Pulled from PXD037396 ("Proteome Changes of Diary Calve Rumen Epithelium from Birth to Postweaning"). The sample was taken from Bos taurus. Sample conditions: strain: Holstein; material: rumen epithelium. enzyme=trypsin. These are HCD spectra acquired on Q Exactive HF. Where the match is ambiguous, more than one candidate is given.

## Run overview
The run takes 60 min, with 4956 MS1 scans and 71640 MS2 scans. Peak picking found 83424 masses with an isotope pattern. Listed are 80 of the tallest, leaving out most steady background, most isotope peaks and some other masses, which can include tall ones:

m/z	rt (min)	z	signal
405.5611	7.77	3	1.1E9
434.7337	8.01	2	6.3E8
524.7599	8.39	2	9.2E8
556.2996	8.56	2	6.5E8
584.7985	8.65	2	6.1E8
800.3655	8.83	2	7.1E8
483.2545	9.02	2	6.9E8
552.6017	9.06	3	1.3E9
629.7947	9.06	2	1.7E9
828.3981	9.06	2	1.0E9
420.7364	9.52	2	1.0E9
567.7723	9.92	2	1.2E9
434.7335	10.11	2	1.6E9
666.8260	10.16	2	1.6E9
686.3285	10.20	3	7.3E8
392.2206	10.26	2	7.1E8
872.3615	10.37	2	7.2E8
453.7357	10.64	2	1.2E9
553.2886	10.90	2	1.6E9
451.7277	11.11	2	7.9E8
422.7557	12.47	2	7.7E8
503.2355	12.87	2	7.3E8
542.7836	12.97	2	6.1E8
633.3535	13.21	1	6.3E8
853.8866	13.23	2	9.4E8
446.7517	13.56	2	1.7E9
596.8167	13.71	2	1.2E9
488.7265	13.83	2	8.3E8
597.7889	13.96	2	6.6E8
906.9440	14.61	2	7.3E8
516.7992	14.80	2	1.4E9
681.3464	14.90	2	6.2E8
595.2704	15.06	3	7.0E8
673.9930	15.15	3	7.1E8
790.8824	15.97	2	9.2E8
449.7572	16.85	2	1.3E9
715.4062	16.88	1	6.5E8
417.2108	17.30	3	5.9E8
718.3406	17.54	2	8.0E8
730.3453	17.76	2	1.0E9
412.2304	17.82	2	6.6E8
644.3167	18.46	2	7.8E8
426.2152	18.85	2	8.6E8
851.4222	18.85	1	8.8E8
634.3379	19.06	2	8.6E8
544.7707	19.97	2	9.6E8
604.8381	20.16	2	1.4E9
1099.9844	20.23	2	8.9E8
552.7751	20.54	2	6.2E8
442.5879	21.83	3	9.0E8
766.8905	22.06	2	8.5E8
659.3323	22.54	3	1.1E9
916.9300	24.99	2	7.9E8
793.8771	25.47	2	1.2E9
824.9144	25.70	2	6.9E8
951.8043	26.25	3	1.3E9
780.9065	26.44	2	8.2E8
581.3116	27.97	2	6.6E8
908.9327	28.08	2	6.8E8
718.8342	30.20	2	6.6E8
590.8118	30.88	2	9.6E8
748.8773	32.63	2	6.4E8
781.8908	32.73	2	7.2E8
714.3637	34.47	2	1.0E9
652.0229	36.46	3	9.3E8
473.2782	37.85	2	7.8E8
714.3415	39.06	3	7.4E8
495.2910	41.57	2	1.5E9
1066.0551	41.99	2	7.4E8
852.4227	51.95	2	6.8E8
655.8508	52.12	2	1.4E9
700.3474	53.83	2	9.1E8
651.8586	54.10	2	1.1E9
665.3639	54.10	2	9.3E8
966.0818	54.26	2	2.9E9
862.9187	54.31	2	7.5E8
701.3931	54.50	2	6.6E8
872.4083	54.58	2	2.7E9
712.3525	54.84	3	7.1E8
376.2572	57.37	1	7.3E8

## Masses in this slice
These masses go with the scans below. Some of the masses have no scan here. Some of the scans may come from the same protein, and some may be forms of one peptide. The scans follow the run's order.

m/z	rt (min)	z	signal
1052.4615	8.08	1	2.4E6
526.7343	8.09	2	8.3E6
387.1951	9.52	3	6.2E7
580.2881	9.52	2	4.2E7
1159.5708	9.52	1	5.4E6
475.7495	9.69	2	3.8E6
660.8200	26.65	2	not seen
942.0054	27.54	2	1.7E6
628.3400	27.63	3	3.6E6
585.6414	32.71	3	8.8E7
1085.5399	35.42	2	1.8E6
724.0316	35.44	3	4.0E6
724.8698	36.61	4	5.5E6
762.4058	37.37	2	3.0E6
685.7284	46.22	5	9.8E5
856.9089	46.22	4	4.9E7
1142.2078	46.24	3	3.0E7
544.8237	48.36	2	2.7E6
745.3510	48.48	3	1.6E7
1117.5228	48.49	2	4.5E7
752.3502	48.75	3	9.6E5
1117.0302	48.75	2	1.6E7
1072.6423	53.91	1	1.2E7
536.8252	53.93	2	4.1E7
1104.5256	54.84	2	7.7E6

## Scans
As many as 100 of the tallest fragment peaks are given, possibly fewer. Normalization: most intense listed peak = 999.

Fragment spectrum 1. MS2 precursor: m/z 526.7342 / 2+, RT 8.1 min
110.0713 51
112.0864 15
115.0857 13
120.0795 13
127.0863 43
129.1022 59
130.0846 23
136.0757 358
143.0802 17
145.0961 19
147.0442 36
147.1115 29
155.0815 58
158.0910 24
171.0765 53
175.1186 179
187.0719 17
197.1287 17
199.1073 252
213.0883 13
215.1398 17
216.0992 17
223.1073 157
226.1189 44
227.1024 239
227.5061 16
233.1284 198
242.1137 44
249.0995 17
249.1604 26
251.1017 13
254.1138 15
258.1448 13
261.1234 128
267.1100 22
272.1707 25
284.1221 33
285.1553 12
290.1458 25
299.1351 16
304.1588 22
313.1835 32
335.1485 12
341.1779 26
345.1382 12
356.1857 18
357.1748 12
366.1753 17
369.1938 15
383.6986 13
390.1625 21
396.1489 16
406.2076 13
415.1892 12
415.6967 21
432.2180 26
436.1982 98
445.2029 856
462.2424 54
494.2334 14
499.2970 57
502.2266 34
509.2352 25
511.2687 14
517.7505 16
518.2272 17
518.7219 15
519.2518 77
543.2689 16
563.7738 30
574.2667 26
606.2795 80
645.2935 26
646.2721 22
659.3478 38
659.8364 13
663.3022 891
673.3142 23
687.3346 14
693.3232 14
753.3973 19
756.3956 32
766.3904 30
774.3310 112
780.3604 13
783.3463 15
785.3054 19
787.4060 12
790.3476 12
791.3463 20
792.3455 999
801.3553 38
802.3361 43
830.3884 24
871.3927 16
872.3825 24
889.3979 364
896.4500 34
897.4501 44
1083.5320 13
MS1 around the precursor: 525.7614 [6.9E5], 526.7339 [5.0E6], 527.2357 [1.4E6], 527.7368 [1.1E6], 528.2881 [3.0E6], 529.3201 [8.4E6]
Candidates:
  YPEGSSQER [firm]
Peak assignments: 112.0864 (imm R-17), 136.0757 (imm Y), 158.0910 (y1-17), 175.1186 (y1), 187.0719 (int EG), 199.1073 (int PE-28), 216.0992 (int SQ), 227.1024 (int PE), 233.1284 (a2), 261.1234 (b2), 284.1221 (int PEG), 304.1588 (y2), 345.1382 (int SQE), 390.1625 (b3), 415.1892 (y3-17), 432.2180 (y3), 436.1982 (y8-18(2+)), 445.2029 (y8(2+)), 502.2266 (y4-17), 518.2272 (parent-17(2+)), 519.2518 (y4), 606.2795 (y5), 645.2935 (y6-18), 646.2721 (y6-17), 663.3022 (y6), 774.3310 (y7-18), 792.3455 (y7), 871.3927 (y8-18), 889.3979 (y8)

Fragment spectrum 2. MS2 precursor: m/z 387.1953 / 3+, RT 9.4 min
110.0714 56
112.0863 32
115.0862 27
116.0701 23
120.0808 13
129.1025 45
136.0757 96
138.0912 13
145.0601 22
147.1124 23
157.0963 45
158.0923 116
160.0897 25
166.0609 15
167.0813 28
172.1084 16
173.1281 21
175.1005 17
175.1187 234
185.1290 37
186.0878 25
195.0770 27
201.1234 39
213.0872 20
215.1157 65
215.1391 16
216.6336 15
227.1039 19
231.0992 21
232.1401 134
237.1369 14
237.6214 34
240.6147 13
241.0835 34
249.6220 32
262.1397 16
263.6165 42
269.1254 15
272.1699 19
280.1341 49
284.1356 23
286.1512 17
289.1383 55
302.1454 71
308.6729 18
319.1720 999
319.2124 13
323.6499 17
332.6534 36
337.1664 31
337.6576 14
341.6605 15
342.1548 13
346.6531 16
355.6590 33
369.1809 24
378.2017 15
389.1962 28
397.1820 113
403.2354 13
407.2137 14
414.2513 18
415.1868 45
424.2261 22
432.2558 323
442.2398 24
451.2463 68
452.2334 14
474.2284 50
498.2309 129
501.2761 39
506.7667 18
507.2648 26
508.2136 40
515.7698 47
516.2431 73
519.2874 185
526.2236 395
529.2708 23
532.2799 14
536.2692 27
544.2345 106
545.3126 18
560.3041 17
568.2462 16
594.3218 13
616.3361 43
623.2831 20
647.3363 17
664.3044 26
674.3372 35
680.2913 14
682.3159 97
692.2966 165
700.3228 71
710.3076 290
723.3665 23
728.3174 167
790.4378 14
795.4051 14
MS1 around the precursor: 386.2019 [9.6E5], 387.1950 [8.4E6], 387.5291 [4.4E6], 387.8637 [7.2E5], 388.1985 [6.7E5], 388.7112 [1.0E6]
Candidates:
  EEREPSISGR [firm]
Peak assignments: 112.0863 (imm R-17), 145.0601 (int SG), 158.0923 (y1-17), 160.0897 (y3(2+)), 173.1281 (int SI-28), 175.1187 (y1), 201.1234 (int SI), 215.1157 (y2-17), 216.6336 (y4(2+)), 227.1039 (int EP), 231.0992 (a2), 232.1401 (y2), 241.0835 (b2-18), 263.6165 (b4-18(2+)), 286.1512 (int ER), 302.1454 (y3-17), 308.6729 (y6(2+)), 319.1720 (y3), 355.6590 (b6-18(2+)), 397.1820 (b3-18), 432.2558 (y4), 442.2398 (y8-18(2+)), 451.2463 (y8(2+)), 501.2761 (y5-18), 506.7667 (y9-18(2+)), 515.7698 (y9(2+)), 516.2431 (a4), 519.2874 (y5), 526.2236 (b4-18), 544.2345 (b4), 616.3361 (y6), 623.2831 (b5-18), 700.3228 (a6), 710.3076 (b6-18), 728.3174 (b6)

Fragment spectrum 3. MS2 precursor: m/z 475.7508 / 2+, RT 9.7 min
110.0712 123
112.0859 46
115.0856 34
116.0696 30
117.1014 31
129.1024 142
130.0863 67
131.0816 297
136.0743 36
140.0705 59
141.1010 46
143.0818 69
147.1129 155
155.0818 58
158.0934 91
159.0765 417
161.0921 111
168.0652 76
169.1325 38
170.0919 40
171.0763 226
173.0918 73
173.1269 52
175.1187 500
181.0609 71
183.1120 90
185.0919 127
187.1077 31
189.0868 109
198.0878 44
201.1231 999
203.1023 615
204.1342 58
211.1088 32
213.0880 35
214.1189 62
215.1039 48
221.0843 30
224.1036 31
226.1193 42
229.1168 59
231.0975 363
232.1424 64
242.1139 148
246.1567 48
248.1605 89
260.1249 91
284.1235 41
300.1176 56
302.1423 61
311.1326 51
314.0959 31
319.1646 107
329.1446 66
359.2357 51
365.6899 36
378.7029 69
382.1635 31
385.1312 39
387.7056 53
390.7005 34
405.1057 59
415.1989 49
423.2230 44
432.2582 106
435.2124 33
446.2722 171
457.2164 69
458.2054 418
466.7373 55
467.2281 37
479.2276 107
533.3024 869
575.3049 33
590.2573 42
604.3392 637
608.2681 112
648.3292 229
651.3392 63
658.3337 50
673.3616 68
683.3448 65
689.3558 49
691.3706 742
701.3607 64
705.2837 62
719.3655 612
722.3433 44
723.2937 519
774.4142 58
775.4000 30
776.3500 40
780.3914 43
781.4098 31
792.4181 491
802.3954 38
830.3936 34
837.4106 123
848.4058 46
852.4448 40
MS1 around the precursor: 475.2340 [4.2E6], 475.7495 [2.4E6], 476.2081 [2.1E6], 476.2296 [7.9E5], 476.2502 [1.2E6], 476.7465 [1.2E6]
Candidates:
  SATSASSLAR [firm]
Peak assignments: 112.0859 (imm R-17), 131.0816 (a2), 158.0934 (y1-17), 159.0765 (b2), 175.1187 (y1), 242.1139 (b3-18), 246.1567 (y2), 260.1249 (b3), 329.1446 (b4-18), 359.2357 (y3), 387.7056 (y8-18(2+)), 423.2230 (y9-18(2+)), 446.2722 (y4), 466.7373 (parent-18(2+)), 467.2281 (parent-17(2+)), 533.3024 (y5), 604.3392 (y6), 673.3616 (y7-18), 691.3706 (y7), 774.4142 (y8-18), 775.4000 (y8-17), 792.4181 (y8)

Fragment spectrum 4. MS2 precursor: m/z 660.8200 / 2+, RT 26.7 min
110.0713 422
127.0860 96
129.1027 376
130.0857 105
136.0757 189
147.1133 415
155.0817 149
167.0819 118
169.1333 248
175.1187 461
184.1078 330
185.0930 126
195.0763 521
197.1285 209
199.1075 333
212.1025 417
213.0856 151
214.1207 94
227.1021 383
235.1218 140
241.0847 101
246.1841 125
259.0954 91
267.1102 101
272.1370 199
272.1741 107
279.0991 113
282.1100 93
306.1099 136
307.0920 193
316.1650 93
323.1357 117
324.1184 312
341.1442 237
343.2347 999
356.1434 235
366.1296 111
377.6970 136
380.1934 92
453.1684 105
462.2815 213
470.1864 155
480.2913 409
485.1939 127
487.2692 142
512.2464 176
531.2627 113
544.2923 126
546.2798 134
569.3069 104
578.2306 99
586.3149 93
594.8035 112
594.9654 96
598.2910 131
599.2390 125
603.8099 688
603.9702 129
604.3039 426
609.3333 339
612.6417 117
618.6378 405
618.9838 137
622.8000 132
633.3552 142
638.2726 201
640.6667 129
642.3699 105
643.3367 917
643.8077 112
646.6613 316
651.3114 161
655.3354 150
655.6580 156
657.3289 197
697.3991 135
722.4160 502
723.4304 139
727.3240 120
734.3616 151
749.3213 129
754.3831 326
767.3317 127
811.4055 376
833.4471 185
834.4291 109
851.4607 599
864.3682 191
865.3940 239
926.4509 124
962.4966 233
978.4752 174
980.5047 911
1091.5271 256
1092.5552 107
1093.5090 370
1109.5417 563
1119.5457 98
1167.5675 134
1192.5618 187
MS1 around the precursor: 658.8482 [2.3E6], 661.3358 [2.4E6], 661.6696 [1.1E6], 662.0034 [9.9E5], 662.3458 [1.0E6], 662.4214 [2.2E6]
Candidates:
  NPEEEIEHPVK [firm]
Peak assignments: 110.0713 (imm H), 129.1027 (y1-18), 130.0857 (y1-17), 147.1133 (y1), 169.1333 (int PV-28), 184.1078 (a2), 195.0763 (b2-17), 197.1285 (int PV), 199.1075 (int PE-28), 212.1025 (b2), 227.1021 (int PE), 246.1841 (y2), 267.1102 (int EH), 323.1357 (b3-18), 324.1184 (b3-17), 341.1442 (b3), 343.2347 (y3), 356.1434 (int PEE), 380.1934 (int IEH), 453.1684 (b4-17), 462.2815 (y4-18), 470.1864 (b4), 480.2913 (y4), 546.2798 (y9-18(2+)), 594.8035 (y10-18(2+)), 599.2390 (b5), 603.8099 (y10(2+)), 609.3333 (y5), 722.4160 (y6), 833.4471 (y7-18), 834.4291 (y7-17), 851.4607 (y7), 962.4966 (y8-18), 980.5047 (y8), 1091.5271 (y9-18), 1109.5417 (y9)

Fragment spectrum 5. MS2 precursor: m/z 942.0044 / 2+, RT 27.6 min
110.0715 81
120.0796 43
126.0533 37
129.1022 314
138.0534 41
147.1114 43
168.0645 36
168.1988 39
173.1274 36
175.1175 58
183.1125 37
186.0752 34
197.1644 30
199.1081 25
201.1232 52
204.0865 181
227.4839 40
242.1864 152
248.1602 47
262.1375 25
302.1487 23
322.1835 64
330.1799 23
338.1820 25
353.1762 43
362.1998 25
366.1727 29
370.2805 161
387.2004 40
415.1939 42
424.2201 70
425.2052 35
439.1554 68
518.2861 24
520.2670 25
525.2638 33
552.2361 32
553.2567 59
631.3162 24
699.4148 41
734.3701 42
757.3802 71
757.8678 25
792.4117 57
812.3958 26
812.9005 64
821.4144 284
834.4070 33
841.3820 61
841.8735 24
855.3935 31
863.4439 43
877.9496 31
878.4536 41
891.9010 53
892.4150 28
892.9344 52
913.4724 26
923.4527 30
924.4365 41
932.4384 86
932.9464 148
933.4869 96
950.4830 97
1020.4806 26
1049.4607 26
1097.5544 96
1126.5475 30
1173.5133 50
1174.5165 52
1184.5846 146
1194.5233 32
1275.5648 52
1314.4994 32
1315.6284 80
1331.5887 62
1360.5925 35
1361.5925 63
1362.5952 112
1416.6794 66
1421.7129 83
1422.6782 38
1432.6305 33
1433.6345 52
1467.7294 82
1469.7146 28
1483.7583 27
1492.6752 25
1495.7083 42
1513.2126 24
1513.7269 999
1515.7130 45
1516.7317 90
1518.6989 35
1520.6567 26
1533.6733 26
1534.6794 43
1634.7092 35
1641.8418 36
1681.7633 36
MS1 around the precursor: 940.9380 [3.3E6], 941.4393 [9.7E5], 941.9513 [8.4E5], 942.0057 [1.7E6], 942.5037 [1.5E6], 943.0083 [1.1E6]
Candidates:
  KLKPTMSFSATSASSLAR [firm]
Peak assignments: 120.0796 (imm F), 173.1274 (int SL-28), 175.1175 (y1), 183.1125 (int SL-18), 199.1081 (int PT), 201.1232 (int SL), 242.1864 (b2), 370.2805 (b3), 699.4148 (b6), 757.3802 (y15(2+)), 792.4117 (y8), 812.3958 (y16-18(2+)), 812.9005 (y16-17(2+)), 821.4144 (y16(2+)), 863.4439 (y9), 877.9496 (y17(2+)), 878.4536 (y17(2+) isotope), 933.4869 (parent-17(2+)), 950.4830 (y10), 1097.5544 (y11), 1184.5846 (y12), 1315.6284 (y13), 1416.6794 (y14), 1495.7083 (y15-18), 1513.7269 (y15), 1641.8418 (y16)

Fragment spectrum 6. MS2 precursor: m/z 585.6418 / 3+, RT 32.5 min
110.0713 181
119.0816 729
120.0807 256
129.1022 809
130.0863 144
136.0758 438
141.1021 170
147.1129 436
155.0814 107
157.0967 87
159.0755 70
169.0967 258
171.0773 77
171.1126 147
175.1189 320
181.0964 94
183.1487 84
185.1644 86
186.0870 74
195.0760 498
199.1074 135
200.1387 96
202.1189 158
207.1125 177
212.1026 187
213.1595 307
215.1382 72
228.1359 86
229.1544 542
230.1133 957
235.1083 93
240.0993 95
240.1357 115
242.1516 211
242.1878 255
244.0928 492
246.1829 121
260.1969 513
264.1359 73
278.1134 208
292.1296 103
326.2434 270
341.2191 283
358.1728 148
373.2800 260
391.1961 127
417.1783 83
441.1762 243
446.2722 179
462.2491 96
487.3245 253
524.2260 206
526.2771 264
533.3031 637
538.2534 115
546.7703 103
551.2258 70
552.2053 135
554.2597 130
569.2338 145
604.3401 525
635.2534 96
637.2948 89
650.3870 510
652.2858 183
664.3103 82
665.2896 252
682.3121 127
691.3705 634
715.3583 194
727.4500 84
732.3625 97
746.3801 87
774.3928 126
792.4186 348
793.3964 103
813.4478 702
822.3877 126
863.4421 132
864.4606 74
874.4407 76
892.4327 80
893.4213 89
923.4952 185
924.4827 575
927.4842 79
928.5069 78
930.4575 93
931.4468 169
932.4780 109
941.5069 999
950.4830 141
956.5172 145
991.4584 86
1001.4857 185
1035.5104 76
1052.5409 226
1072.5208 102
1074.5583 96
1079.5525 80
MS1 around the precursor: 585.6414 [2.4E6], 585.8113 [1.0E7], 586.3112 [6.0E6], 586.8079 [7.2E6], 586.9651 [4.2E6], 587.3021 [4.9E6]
Relative to scan 5, this peptide measures about 128.09 Da lighter. The peaks in common include scan 5's y1, y8 and y10. Shifted by that mass: scan 5's b3 to 242.1878 (b2 here).
Candidates:
  LKPTMSFSATSASSLAR [firm]
Peak assignments: 120.0807 (imm F), 175.1189 (y1), 242.1878 (b2), 446.2722 (y4), 533.3031 (y5), 604.3401 (y6), 691.3705 (y7), 746.3801 (b15-18(2+)), 792.4186 (y8), 874.4407 (b8-18), 932.4780 (y10-18), 950.4830 (y10), 1079.5525 (y11-18)
Likely co-fragmented peptide: TQQYYNILK [z=2] - 147.1129 (y1), 230.1133 (b2), 260.1969 (y2), 358.1728 (b3), 373.2800 (y3), 487.3245 (y4), 650.3870 (y5), 813.4478 (y6), 941.5069 (y7)

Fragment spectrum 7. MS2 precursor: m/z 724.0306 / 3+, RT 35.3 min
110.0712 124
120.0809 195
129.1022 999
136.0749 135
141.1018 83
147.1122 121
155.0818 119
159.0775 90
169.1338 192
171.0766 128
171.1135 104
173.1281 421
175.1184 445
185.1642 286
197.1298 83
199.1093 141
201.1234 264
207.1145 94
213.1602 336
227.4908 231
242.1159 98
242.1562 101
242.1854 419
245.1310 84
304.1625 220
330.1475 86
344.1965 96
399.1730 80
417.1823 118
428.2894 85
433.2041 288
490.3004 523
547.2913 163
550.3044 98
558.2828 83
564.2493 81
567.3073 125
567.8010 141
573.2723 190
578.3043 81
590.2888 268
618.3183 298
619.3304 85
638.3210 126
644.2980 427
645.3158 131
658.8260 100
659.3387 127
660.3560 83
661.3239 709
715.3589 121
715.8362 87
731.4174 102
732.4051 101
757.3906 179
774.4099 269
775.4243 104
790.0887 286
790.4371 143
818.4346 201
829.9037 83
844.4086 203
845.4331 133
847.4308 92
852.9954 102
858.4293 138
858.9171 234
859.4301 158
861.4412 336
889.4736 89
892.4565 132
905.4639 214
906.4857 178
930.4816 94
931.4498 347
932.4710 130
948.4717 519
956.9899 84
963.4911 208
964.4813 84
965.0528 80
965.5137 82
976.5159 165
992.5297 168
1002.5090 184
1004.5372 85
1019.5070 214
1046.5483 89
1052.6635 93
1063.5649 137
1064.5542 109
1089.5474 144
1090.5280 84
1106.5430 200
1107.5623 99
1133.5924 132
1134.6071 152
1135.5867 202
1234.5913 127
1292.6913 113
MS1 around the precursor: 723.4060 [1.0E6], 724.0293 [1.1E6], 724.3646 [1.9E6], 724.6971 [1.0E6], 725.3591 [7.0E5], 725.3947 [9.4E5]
Relative to scan 6, the neutral mass is about 415.17 Da heavier. Shared peaks include scan 6's b2 and y1. Shifted by that mass: that scan's y4 to 861.4412 (y7 here), y5 to 948.4717 (y8 here), y6 to 1019.5070 (y9 here), y7 to 1106.5430 (y10 here).
Candidates:
  LKPTMSFSATSASSLAR[Deamidated]EER [good]
Peak assignments: 120.0809 (imm F), 175.1184 (y1), 242.1854 (b2), 304.1625 (y2), 330.1475 (int PTM), 417.1823 (int PTMS), 433.2041 (y3), 564.2493 (int PTMSF), 590.2888 (y4), 644.2980 (y5-17), 661.3239 (y5), 774.4099 (y6), 844.4086 (y7-17), 861.4412 (y7), 892.4565 (b8), 931.4498 (y8-17), 948.4717 (y8), 963.4911 (b9), 1019.5070 (y9), 1106.5430 (y10)

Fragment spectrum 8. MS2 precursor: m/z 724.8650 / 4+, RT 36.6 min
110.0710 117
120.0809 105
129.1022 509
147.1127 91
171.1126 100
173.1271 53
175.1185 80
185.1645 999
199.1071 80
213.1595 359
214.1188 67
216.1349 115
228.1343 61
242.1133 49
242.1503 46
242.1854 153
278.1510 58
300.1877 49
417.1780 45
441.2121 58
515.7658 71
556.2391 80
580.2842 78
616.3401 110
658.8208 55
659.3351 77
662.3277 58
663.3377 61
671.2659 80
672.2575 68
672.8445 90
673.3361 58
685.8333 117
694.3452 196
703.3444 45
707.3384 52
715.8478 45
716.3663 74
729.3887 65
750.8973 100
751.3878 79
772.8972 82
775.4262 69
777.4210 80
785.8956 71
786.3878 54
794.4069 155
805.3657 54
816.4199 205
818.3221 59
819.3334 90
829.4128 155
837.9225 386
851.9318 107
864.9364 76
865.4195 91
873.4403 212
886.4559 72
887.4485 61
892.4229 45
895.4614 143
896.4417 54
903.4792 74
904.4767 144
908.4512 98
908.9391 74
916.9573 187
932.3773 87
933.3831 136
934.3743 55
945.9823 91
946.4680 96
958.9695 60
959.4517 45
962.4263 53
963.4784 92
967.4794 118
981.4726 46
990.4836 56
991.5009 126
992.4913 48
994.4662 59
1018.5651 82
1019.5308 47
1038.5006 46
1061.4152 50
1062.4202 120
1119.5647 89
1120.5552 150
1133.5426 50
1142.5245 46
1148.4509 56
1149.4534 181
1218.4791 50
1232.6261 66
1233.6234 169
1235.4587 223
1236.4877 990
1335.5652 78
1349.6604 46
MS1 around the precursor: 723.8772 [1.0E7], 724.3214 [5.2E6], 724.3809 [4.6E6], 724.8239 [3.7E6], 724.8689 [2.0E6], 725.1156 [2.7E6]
Compared with scan 2, the neutral mass is about 1736.87 Da heavier. Shared peaks include scan 2's y1, y6 and y9(2+).
Candidates:
  LKPTMSFSATSASSLAR[Deamidated]EEREPSISGR [good]
Peak assignments: 120.0809 (imm F), 175.1185 (y1), 242.1854 (b2), 417.1780 (int PTMS), 515.7658 (y9(2+)), 580.2842 (y10(2+)), 616.3401 (y6), 685.8333 (y12-17(2+)), 694.3452 (y12(2+)), 750.8973 (y13(2+)), 785.8956 (y14-17(2+)), 794.4069 (y14(2+)), 829.4128 (y15-17(2+)), 837.9225 (y15(2+)), 873.4403 (y16(2+)), 908.4512 (y17-17(2+)), 916.9573 (y17(2+)), 946.4680 (b9-17), 958.9695 (y18-17(2+)), 967.4794 (y18(2+))

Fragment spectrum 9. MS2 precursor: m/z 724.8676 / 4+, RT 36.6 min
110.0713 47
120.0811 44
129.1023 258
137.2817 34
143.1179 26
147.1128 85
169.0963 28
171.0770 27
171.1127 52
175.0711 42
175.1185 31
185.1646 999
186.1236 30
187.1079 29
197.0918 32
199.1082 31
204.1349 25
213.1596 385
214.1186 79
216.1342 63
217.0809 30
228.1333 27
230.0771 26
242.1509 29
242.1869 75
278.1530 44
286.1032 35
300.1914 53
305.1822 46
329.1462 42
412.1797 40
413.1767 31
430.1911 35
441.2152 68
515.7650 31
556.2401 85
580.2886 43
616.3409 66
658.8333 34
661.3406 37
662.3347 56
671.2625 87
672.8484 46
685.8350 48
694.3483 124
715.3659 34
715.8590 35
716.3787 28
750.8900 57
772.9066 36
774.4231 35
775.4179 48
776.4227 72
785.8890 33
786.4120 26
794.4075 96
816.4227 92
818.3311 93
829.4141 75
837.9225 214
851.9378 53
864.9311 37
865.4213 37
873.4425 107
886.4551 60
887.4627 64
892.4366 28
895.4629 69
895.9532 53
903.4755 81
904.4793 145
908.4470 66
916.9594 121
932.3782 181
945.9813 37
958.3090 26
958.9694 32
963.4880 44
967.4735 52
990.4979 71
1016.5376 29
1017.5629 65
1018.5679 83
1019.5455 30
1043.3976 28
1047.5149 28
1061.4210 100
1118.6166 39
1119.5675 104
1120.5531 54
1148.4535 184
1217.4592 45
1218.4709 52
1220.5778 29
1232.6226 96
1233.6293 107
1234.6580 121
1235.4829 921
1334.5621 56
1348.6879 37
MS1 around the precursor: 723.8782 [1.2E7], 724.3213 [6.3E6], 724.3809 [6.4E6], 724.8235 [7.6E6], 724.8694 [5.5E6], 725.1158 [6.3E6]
The same precursor as scan 8 and at about the same time. Recurring here: scan 8's y10(2+), y12(2+), y13(2+), y14(2+), y15(2+), y16(2+), y17(2+) and y18(2+).
Candidates:
  LKPTMSFSATSASSLAR[Deamidated]EEREPSISGR [good]
Peak assignments: 120.0811 (imm F), 175.1185 (y1), 242.1869 (b2), 515.7650 (y9(2+)), 580.2886 (y10(2+)), 616.3409 (y6), 658.8333 (y11(2+)), 685.8350 (y12-17(2+)), 694.3483 (y12(2+)), 750.8900 (y13(2+)), 785.8890 (y14-17(2+)), 794.4075 (y14(2+)), 829.4141 (y15-17(2+)), 837.9225 (y15(2+)), 864.9311 (y16-17(2+)), 873.4425 (y16(2+)), 908.4470 (y17-17(2+)), 916.9594 (y17(2+)), 958.9694 (y18-17(2+)), 963.4880 (b9), 967.4735 (y18(2+)), 1047.5149 (b10-17), 1220.5778 (y23-17(2+))

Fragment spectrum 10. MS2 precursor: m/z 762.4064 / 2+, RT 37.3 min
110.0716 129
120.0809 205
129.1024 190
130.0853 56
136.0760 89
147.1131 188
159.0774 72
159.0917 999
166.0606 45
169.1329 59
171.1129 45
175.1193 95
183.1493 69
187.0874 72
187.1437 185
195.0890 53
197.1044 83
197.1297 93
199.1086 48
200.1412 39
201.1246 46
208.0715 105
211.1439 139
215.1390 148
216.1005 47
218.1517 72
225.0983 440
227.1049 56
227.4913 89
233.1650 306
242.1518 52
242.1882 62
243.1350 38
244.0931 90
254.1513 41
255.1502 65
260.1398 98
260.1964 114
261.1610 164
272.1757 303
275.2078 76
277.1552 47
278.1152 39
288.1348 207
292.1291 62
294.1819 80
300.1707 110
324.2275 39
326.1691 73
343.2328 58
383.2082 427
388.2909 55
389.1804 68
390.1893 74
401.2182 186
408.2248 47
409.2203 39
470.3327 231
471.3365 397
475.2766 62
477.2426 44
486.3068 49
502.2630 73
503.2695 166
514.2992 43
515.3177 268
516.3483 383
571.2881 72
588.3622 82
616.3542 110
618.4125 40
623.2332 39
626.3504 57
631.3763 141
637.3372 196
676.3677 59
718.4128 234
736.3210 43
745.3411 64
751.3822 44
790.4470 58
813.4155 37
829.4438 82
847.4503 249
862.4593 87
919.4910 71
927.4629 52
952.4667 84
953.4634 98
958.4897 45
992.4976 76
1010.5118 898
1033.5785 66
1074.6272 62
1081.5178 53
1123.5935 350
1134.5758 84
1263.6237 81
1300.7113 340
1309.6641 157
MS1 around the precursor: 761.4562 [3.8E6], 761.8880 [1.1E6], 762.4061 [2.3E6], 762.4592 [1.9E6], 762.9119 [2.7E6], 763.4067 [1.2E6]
Candidates:
  ITWIYESN[Deamidated]GALKK [firm]
Peak assignments: 129.1024 (y1-18), 130.0853 (y1-17), 136.0760 (imm Y), 147.1131 (y1), 159.0917 (imm W), 187.1437 (a2), 197.1297 (b2-18), 215.1390 (b2), 242.1518 (int GAL), 244.0931 (int N[Deamidated]GA), 275.2078 (y2), 383.2082 (b3-18), 388.2909 (y3), 401.2182 (b3), 486.3068 (a4), 514.2992 (b4), 516.3483 (y5), 631.3763 (y6), 718.4128 (y7), 829.4438 (y8-18), 847.4503 (y8), 992.4976 (y9-18), 1010.5118 (y9), 1123.5935 (y10), 1309.6641 (y11)

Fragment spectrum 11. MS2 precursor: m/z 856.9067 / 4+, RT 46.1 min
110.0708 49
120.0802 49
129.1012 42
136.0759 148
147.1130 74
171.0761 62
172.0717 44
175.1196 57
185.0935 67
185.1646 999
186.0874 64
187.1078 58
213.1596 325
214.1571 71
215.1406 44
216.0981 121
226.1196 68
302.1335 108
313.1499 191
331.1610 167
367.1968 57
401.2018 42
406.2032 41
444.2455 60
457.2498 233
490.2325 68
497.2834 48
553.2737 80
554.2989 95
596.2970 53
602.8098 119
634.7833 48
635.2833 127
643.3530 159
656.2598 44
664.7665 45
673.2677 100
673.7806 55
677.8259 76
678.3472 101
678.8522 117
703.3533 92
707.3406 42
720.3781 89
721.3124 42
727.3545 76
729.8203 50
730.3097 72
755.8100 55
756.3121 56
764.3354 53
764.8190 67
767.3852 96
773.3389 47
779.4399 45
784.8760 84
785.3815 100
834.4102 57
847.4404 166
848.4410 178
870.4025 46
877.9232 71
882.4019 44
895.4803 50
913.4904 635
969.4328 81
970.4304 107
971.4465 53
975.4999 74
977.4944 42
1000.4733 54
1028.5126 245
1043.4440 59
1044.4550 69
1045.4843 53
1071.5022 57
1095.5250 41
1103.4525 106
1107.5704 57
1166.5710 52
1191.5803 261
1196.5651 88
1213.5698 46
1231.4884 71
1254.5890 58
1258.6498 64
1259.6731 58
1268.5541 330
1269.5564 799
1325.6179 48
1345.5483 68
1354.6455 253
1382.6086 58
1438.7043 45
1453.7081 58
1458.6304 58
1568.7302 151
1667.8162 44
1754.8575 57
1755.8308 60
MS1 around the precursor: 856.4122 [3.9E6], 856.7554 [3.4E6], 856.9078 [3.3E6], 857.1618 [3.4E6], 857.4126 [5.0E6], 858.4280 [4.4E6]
Candidates:
  VITNFNSAHDTDQNLSVDVYYDPLGRPMDK [good]
Peak assignments: 110.0708 (imm H), 120.0802 (imm F), 129.1012 (y1-18), 136.0759 (imm Y), 147.1130 (y1), 185.1646 (a2), 187.1078 (int SV), 213.1596 (b2), 215.1406 (int IT), 216.0981 (int TN), 302.1335 (int SVD), 401.2018 (int SVDV), 457.2498 (y8(2+)), 490.2325 (y4), 596.2970 (y10(2+)), 677.8259 (y11(2+)), 703.3533 (y6), 727.3545 (y12(2+)), 784.8760 (y13(2+)), 785.3815 (y13(2+) isotope), 834.4102 (y14(2+)), 847.4404 (b8), 848.4410 (b8 isotope), 870.4025 (b16-18(2+)), 877.9232 (y15(2+)), 895.4803 (y8-18), 913.4904 (y8), 1028.5126 (y9), 1071.5022 (y28(3+)), 1191.5803 (y10), 1354.6455 (y11), 1453.7081 (y12), 1568.7302 (y13), 1667.8162 (y14), 1754.8575 (y15)

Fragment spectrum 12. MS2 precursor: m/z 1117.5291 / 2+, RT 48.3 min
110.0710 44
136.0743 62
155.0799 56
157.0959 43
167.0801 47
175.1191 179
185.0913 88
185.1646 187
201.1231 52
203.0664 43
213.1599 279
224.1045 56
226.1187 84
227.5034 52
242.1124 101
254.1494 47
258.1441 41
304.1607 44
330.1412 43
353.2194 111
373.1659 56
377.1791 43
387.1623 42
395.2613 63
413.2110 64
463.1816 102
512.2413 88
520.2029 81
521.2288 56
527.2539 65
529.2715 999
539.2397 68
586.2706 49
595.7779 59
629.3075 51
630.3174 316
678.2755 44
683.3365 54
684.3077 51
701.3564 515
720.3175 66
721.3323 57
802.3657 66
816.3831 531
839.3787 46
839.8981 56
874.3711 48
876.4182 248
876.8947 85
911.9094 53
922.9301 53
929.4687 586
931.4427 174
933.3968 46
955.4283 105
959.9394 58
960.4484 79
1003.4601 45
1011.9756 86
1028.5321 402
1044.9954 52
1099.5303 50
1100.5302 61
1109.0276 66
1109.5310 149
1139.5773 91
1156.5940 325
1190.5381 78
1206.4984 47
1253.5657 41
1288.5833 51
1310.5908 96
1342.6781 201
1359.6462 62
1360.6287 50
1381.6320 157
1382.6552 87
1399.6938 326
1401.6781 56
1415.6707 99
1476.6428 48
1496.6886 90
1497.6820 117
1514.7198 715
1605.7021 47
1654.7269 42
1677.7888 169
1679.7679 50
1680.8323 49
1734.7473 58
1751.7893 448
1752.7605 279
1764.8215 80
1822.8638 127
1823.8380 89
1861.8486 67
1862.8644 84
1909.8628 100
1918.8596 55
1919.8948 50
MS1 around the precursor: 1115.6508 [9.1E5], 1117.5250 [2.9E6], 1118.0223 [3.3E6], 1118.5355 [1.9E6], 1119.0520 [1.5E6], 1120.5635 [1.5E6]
Candidates:
  SDLGPSYN[Deamidated]GWQVLDATPQER [firm]
Peak assignments: 136.0743 (imm Y), 155.0799 (int GP), 157.0959 (int PS-28), 167.0801 (int PS-18), 175.1191 (y1), 185.0913 (int PS), 185.1646 (int VL-28), 203.0664 (b2), 213.1599 (int VL), 224.1045 (int GPS-18), 226.1187 (int PQ), 242.1124 (int GPS), 304.1607 (y2), 373.1659 (b4), 463.1816 (int PSYN[Deamidated]), 512.2413 (y4-17), 520.2029 (int PSYN[Deamidated]G), 529.2715 (y4), 539.2397 (b6-18), 630.3174 (y5), 683.3365 (y6-18), 701.3564 (y6), 720.3175 (b7), 816.3831 (y7), 874.3711 (b9-18), 922.9301 (y16-17(2+)), 929.4687 (y8), 931.4427 (y16(2+)), 959.9394 (y17(2+)), 960.4484 (y17(2+) isotope), 1028.5321 (y9), 1139.5773 (y10-17), 1156.5940 (y10), 1206.4984 (b11), 1342.6781 (y11), 1382.6552 (y12-17), 1399.6938 (y12), 1496.6886 (y13-18), 1497.6820 (y13-17), 1514.7198 (y13), 1677.7888 (y14), 1764.8215 (y15), 1861.8486 (y16), 1862.8644 (y16 isotope), 1918.8596 (y17)

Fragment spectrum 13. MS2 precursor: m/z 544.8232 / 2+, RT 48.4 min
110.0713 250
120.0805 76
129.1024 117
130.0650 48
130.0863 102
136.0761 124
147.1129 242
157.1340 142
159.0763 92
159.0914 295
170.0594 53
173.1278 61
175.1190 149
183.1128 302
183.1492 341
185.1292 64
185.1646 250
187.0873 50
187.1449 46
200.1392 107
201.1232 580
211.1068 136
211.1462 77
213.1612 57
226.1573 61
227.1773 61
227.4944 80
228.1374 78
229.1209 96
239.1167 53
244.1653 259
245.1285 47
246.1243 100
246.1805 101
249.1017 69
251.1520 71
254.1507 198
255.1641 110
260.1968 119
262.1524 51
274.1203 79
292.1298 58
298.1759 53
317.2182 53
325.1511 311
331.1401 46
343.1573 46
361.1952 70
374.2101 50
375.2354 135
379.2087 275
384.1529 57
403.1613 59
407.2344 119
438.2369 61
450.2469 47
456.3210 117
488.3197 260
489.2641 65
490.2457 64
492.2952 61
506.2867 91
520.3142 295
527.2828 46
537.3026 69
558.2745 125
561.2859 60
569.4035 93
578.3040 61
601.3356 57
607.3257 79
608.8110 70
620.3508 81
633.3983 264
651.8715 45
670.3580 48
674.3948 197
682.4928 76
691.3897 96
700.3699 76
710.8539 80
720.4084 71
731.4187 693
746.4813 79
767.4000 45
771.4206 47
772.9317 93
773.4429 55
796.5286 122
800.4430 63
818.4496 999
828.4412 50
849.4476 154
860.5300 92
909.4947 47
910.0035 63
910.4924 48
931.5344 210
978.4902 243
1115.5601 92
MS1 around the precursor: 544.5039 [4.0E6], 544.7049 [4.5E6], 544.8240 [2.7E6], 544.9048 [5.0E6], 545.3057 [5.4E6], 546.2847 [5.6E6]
Candidates:
  EVNLILM[Oxidation]LK [firm]
Peak assignments: 129.1024 (y1-18), 130.0863 (y1-17), 147.1129 (y1), 201.1232 (a2), 211.1068 (b2-18), 229.1209 (b2), 260.1968 (y2), 325.1511 (b3-18), 343.1573 (b3), 374.2101 (int ILM[Oxidation]), 407.2344 (y3), 438.2369 (b4-18), 456.3210 (y4-64), 520.3142 (y4), 569.4035 (y5-64), 633.3983 (y5), 746.4813 (y6), 796.5286 (y7-64), 860.5300 (y7)
Likely co-fragmented peptide: GTLSGWILSR [z=2] - 159.0763 (b2), 175.1190 (y1), 262.1524 (y2), 375.2354 (y3), 488.3197 (y4), 674.3948 (y5), 731.4187 (y6), 818.4496 (y7), 931.5344 (y8)

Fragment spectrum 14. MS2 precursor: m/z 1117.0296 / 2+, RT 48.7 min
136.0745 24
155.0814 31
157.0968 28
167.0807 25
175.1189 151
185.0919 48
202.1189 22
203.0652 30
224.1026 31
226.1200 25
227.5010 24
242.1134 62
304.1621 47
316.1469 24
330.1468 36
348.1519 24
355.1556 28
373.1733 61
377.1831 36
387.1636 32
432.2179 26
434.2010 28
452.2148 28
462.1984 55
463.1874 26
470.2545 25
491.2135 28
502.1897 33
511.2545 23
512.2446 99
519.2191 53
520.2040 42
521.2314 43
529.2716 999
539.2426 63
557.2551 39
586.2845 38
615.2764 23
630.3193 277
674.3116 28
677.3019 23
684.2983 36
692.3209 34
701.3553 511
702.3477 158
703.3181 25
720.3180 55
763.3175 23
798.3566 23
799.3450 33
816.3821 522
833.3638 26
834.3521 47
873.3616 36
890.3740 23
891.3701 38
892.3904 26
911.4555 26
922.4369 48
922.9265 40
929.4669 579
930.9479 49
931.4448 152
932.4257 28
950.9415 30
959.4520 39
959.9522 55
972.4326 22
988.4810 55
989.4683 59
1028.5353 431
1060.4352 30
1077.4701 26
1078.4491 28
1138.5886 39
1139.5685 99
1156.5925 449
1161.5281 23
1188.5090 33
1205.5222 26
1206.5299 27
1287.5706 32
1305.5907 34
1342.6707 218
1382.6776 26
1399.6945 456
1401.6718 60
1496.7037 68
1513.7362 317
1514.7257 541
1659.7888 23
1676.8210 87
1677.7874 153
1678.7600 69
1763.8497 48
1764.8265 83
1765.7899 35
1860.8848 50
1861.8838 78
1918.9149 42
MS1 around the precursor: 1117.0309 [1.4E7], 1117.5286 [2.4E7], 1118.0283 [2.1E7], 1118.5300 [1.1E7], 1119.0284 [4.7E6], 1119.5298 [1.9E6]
Against scan 12, the neutral mass is about 1.00 Da lighter. Shared peaks include scan 12's y5, y6, y7, y8, y9, y10, y11 and y12. Moved by the same mass, divided by the ion's charge: that scan's b11 to 1205.5222, y13 to 1513.7362, y16 to 1860.8848, y16(2+) to 930.9479, y17(2+) to 959.4520.
Candidates:
  SDLGPSYNGWQVLDATPQER [firm]
Peak assignments: 136.0745 (imm Y), 155.0814 (int GP), 157.0968 (int PS-28), 167.0807 (int PS-18), 175.1189 (y1), 185.0919 (int PS), 203.0652 (b2), 224.1026 (int GPS-18), 226.1200 (int PQ), 242.1134 (int GPS), 304.1621 (y2), 316.1469 (b3), 330.1468 (int PSY-18), 348.1519 (int PSY), 355.1556 (b4-18), 373.1733 (b4), 432.2179 (y3), 452.2148 (b5-18), 462.1984 (int PSYN), 512.2446 (y4-17), 519.2191 (int PSYNG), 529.2716 (y4), 539.2426 (b6-18), 557.2551 (b6), 630.3193 (y5), 692.3209 (a7), 701.3553 (y6), 720.3180 (b7), 816.3821 (y7), 834.3521 (b8), 911.4555 (y8-18), 922.4369 (y16-17(2+)), 929.4669 (y8), 930.9479 (y16(2+)), 950.9415 (y17-17(2+)), 959.4520 (y17(2+)), 959.9522 (y17(2+) isotope), 1028.5353 (y9), 1060.4352 (b10-17), 1077.4701 (b10), 1138.5886 (y10-18), 1139.5685 (y10-17), 1156.5925 (y10), 1205.5222 (b11), 1206.5299 (b11 isotope), 1287.5706 (b12-17), 1342.6707 (y11), 1382.6776 (y12-17), 1399.6945 (y12), 1496.7037 (y13-17), 1513.7362 (y13), 1659.7888 (y14-17), 1860.8848 (y16), 1861.8838 (y16 isotope)

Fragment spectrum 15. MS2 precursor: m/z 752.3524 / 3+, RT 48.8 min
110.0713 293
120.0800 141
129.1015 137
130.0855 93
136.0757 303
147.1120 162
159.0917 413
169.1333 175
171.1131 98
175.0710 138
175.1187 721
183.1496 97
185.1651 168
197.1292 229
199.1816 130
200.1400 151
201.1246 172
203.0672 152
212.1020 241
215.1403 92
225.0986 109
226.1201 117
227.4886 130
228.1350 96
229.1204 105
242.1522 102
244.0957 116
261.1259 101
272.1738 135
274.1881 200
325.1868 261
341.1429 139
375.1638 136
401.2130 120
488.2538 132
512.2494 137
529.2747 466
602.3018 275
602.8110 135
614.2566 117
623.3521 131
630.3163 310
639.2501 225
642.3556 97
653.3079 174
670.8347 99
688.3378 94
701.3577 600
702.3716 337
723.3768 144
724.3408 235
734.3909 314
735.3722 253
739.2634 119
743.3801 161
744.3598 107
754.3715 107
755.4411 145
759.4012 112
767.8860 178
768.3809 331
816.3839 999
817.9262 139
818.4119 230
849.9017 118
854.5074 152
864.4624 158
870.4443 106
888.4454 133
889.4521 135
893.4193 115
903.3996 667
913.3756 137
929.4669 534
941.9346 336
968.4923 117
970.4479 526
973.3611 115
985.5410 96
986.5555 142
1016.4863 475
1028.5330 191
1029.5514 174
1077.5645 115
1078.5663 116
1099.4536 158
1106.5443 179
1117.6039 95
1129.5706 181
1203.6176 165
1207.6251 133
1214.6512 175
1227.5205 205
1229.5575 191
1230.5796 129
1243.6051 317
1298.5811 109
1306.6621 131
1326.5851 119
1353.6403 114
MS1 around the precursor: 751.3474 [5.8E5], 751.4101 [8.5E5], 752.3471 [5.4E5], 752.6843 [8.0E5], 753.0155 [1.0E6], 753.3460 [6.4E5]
Candidates: no confident match

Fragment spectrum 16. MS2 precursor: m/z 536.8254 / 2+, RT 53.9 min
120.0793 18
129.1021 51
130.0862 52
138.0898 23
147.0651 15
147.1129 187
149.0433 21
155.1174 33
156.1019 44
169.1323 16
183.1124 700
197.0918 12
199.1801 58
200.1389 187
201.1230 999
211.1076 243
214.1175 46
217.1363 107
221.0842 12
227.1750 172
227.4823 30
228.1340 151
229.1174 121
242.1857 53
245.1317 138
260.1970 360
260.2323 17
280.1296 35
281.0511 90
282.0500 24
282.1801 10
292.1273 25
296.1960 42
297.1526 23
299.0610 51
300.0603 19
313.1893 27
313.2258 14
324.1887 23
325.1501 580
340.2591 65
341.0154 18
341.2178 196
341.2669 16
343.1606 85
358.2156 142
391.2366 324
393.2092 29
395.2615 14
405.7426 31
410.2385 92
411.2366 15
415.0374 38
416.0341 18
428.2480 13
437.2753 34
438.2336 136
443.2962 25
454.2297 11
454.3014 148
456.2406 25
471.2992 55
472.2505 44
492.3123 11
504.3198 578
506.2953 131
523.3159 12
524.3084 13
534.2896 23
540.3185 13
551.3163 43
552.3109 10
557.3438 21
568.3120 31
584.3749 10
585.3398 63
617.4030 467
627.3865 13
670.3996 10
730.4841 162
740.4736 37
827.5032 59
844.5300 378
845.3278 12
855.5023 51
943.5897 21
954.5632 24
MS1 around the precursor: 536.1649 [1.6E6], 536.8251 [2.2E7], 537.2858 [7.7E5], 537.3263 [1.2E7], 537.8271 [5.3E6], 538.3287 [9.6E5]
Relative to scan 13, this peptide measures about 16.00 Da lighter. Shared peaks include scan 13's b2, b3, y1 and y2. Shifted by that mass: that scan's y3 to 391.2366, y4 to 504.3198, y5 to 617.4030, y6 to 730.4841, y7 to 844.5300.
Candidates:
  EVNLILMLK [firm]
Peak assignments: 129.1021 (y1-18), 130.0862 (y1-17), 147.1129 (y1), 199.1801 (int LI-28), 200.1389 (int NL-28), 201.1230 (a2), 211.1076 (b2-18), 214.1175 (int VN), 217.1363 (int LM-28), 227.1750 (int LI), 228.1340 (int NL), 229.1174 (b2), 242.1857 (y2-18), 245.1317 (int LM), 260.1970 (y2), 325.1501 (b3-18), 340.2591 (int LIL), 341.2178 (int NLI), 343.1606 (b3), 358.2156 (int ILM), 391.2366 (y3), 428.2480 (a4), 438.2336 (b4-18), 454.3014 (int NLIL), 456.2406 (b4), 471.2992 (int LILM), 504.3198 (y4), 551.3163 (b5-18), 617.4030 (y5), 730.4841 (y6), 827.5032 (y7-17), 844.5300 (y7), 943.5897 (y8)

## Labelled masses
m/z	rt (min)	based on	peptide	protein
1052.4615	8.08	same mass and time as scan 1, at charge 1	YPEGSSQER	TGM3
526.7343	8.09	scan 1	YPEGSSQER	TGM3
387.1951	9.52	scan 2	EEREPSISGR	TGM3
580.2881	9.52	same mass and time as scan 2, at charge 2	EEREPSISGR	TGM3
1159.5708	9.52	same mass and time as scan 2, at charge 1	EEREPSISGR	TGM3
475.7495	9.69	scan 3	SATSASSLAR	TGM3
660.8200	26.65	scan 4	NPEEEIEHPVK	TGM3
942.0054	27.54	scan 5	KLKPTMSFSATSASSLAR	TGM3
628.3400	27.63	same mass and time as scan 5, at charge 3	KLKPTMSFSATSASSLAR	TGM3
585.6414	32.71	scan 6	LKPTMSFSATSASSLAR	TGM3
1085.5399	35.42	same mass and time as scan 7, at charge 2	LKPTMSFSATSASSLAR[Deamidated]EER	TGM3
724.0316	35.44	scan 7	LKPTMSFSATSASSLAR[Deamidated]EER	TGM3
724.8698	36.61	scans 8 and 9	LKPTMSFSATSASSLAR[Deamidated]EEREPSISGR	TGM3
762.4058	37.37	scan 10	ITWIYESN[Deamidated]GALKK	TGM3
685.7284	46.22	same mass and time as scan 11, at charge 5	VITNFNSAHDTDQNLSVDVYYDPLGRPMDK	TGM3
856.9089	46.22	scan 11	VITNFNSAHDTDQNLSVDVYYDPLGRPMDK	TGM3
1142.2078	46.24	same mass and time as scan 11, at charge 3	VITNFNSAHDTDQNLSVDVYYDPLGRPMDK	TGM3
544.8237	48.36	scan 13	EVNLILM[Oxidation]LK	TGM3
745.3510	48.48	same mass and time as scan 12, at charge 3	SDLGPSYN[Deamidated]GWQVLDATPQER	TGM3
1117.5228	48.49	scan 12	SDLGPSYN[Deamidated]GWQVLDATPQER	TGM3
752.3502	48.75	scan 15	unknown	-
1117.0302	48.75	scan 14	SDLGPSYNGWQVLDATPQER	TGM3
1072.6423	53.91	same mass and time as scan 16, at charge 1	EVNLILMLK	TGM3
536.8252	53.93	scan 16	EVNLILMLK	TGM3
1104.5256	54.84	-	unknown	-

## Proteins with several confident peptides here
- Scans 1, 2, 3, 4, 5, 6, 7, 8, 9, 10, 11, 12, 13, 14 and 16: 12 peptides of Protein-glutamine gamma-glutamyltransferase E (TGM3, A6QP57). These scans cover residues 292-321, 340-359, 397-409, 440-448, 457-484, 496-504 and 542-552 of its 691 residues.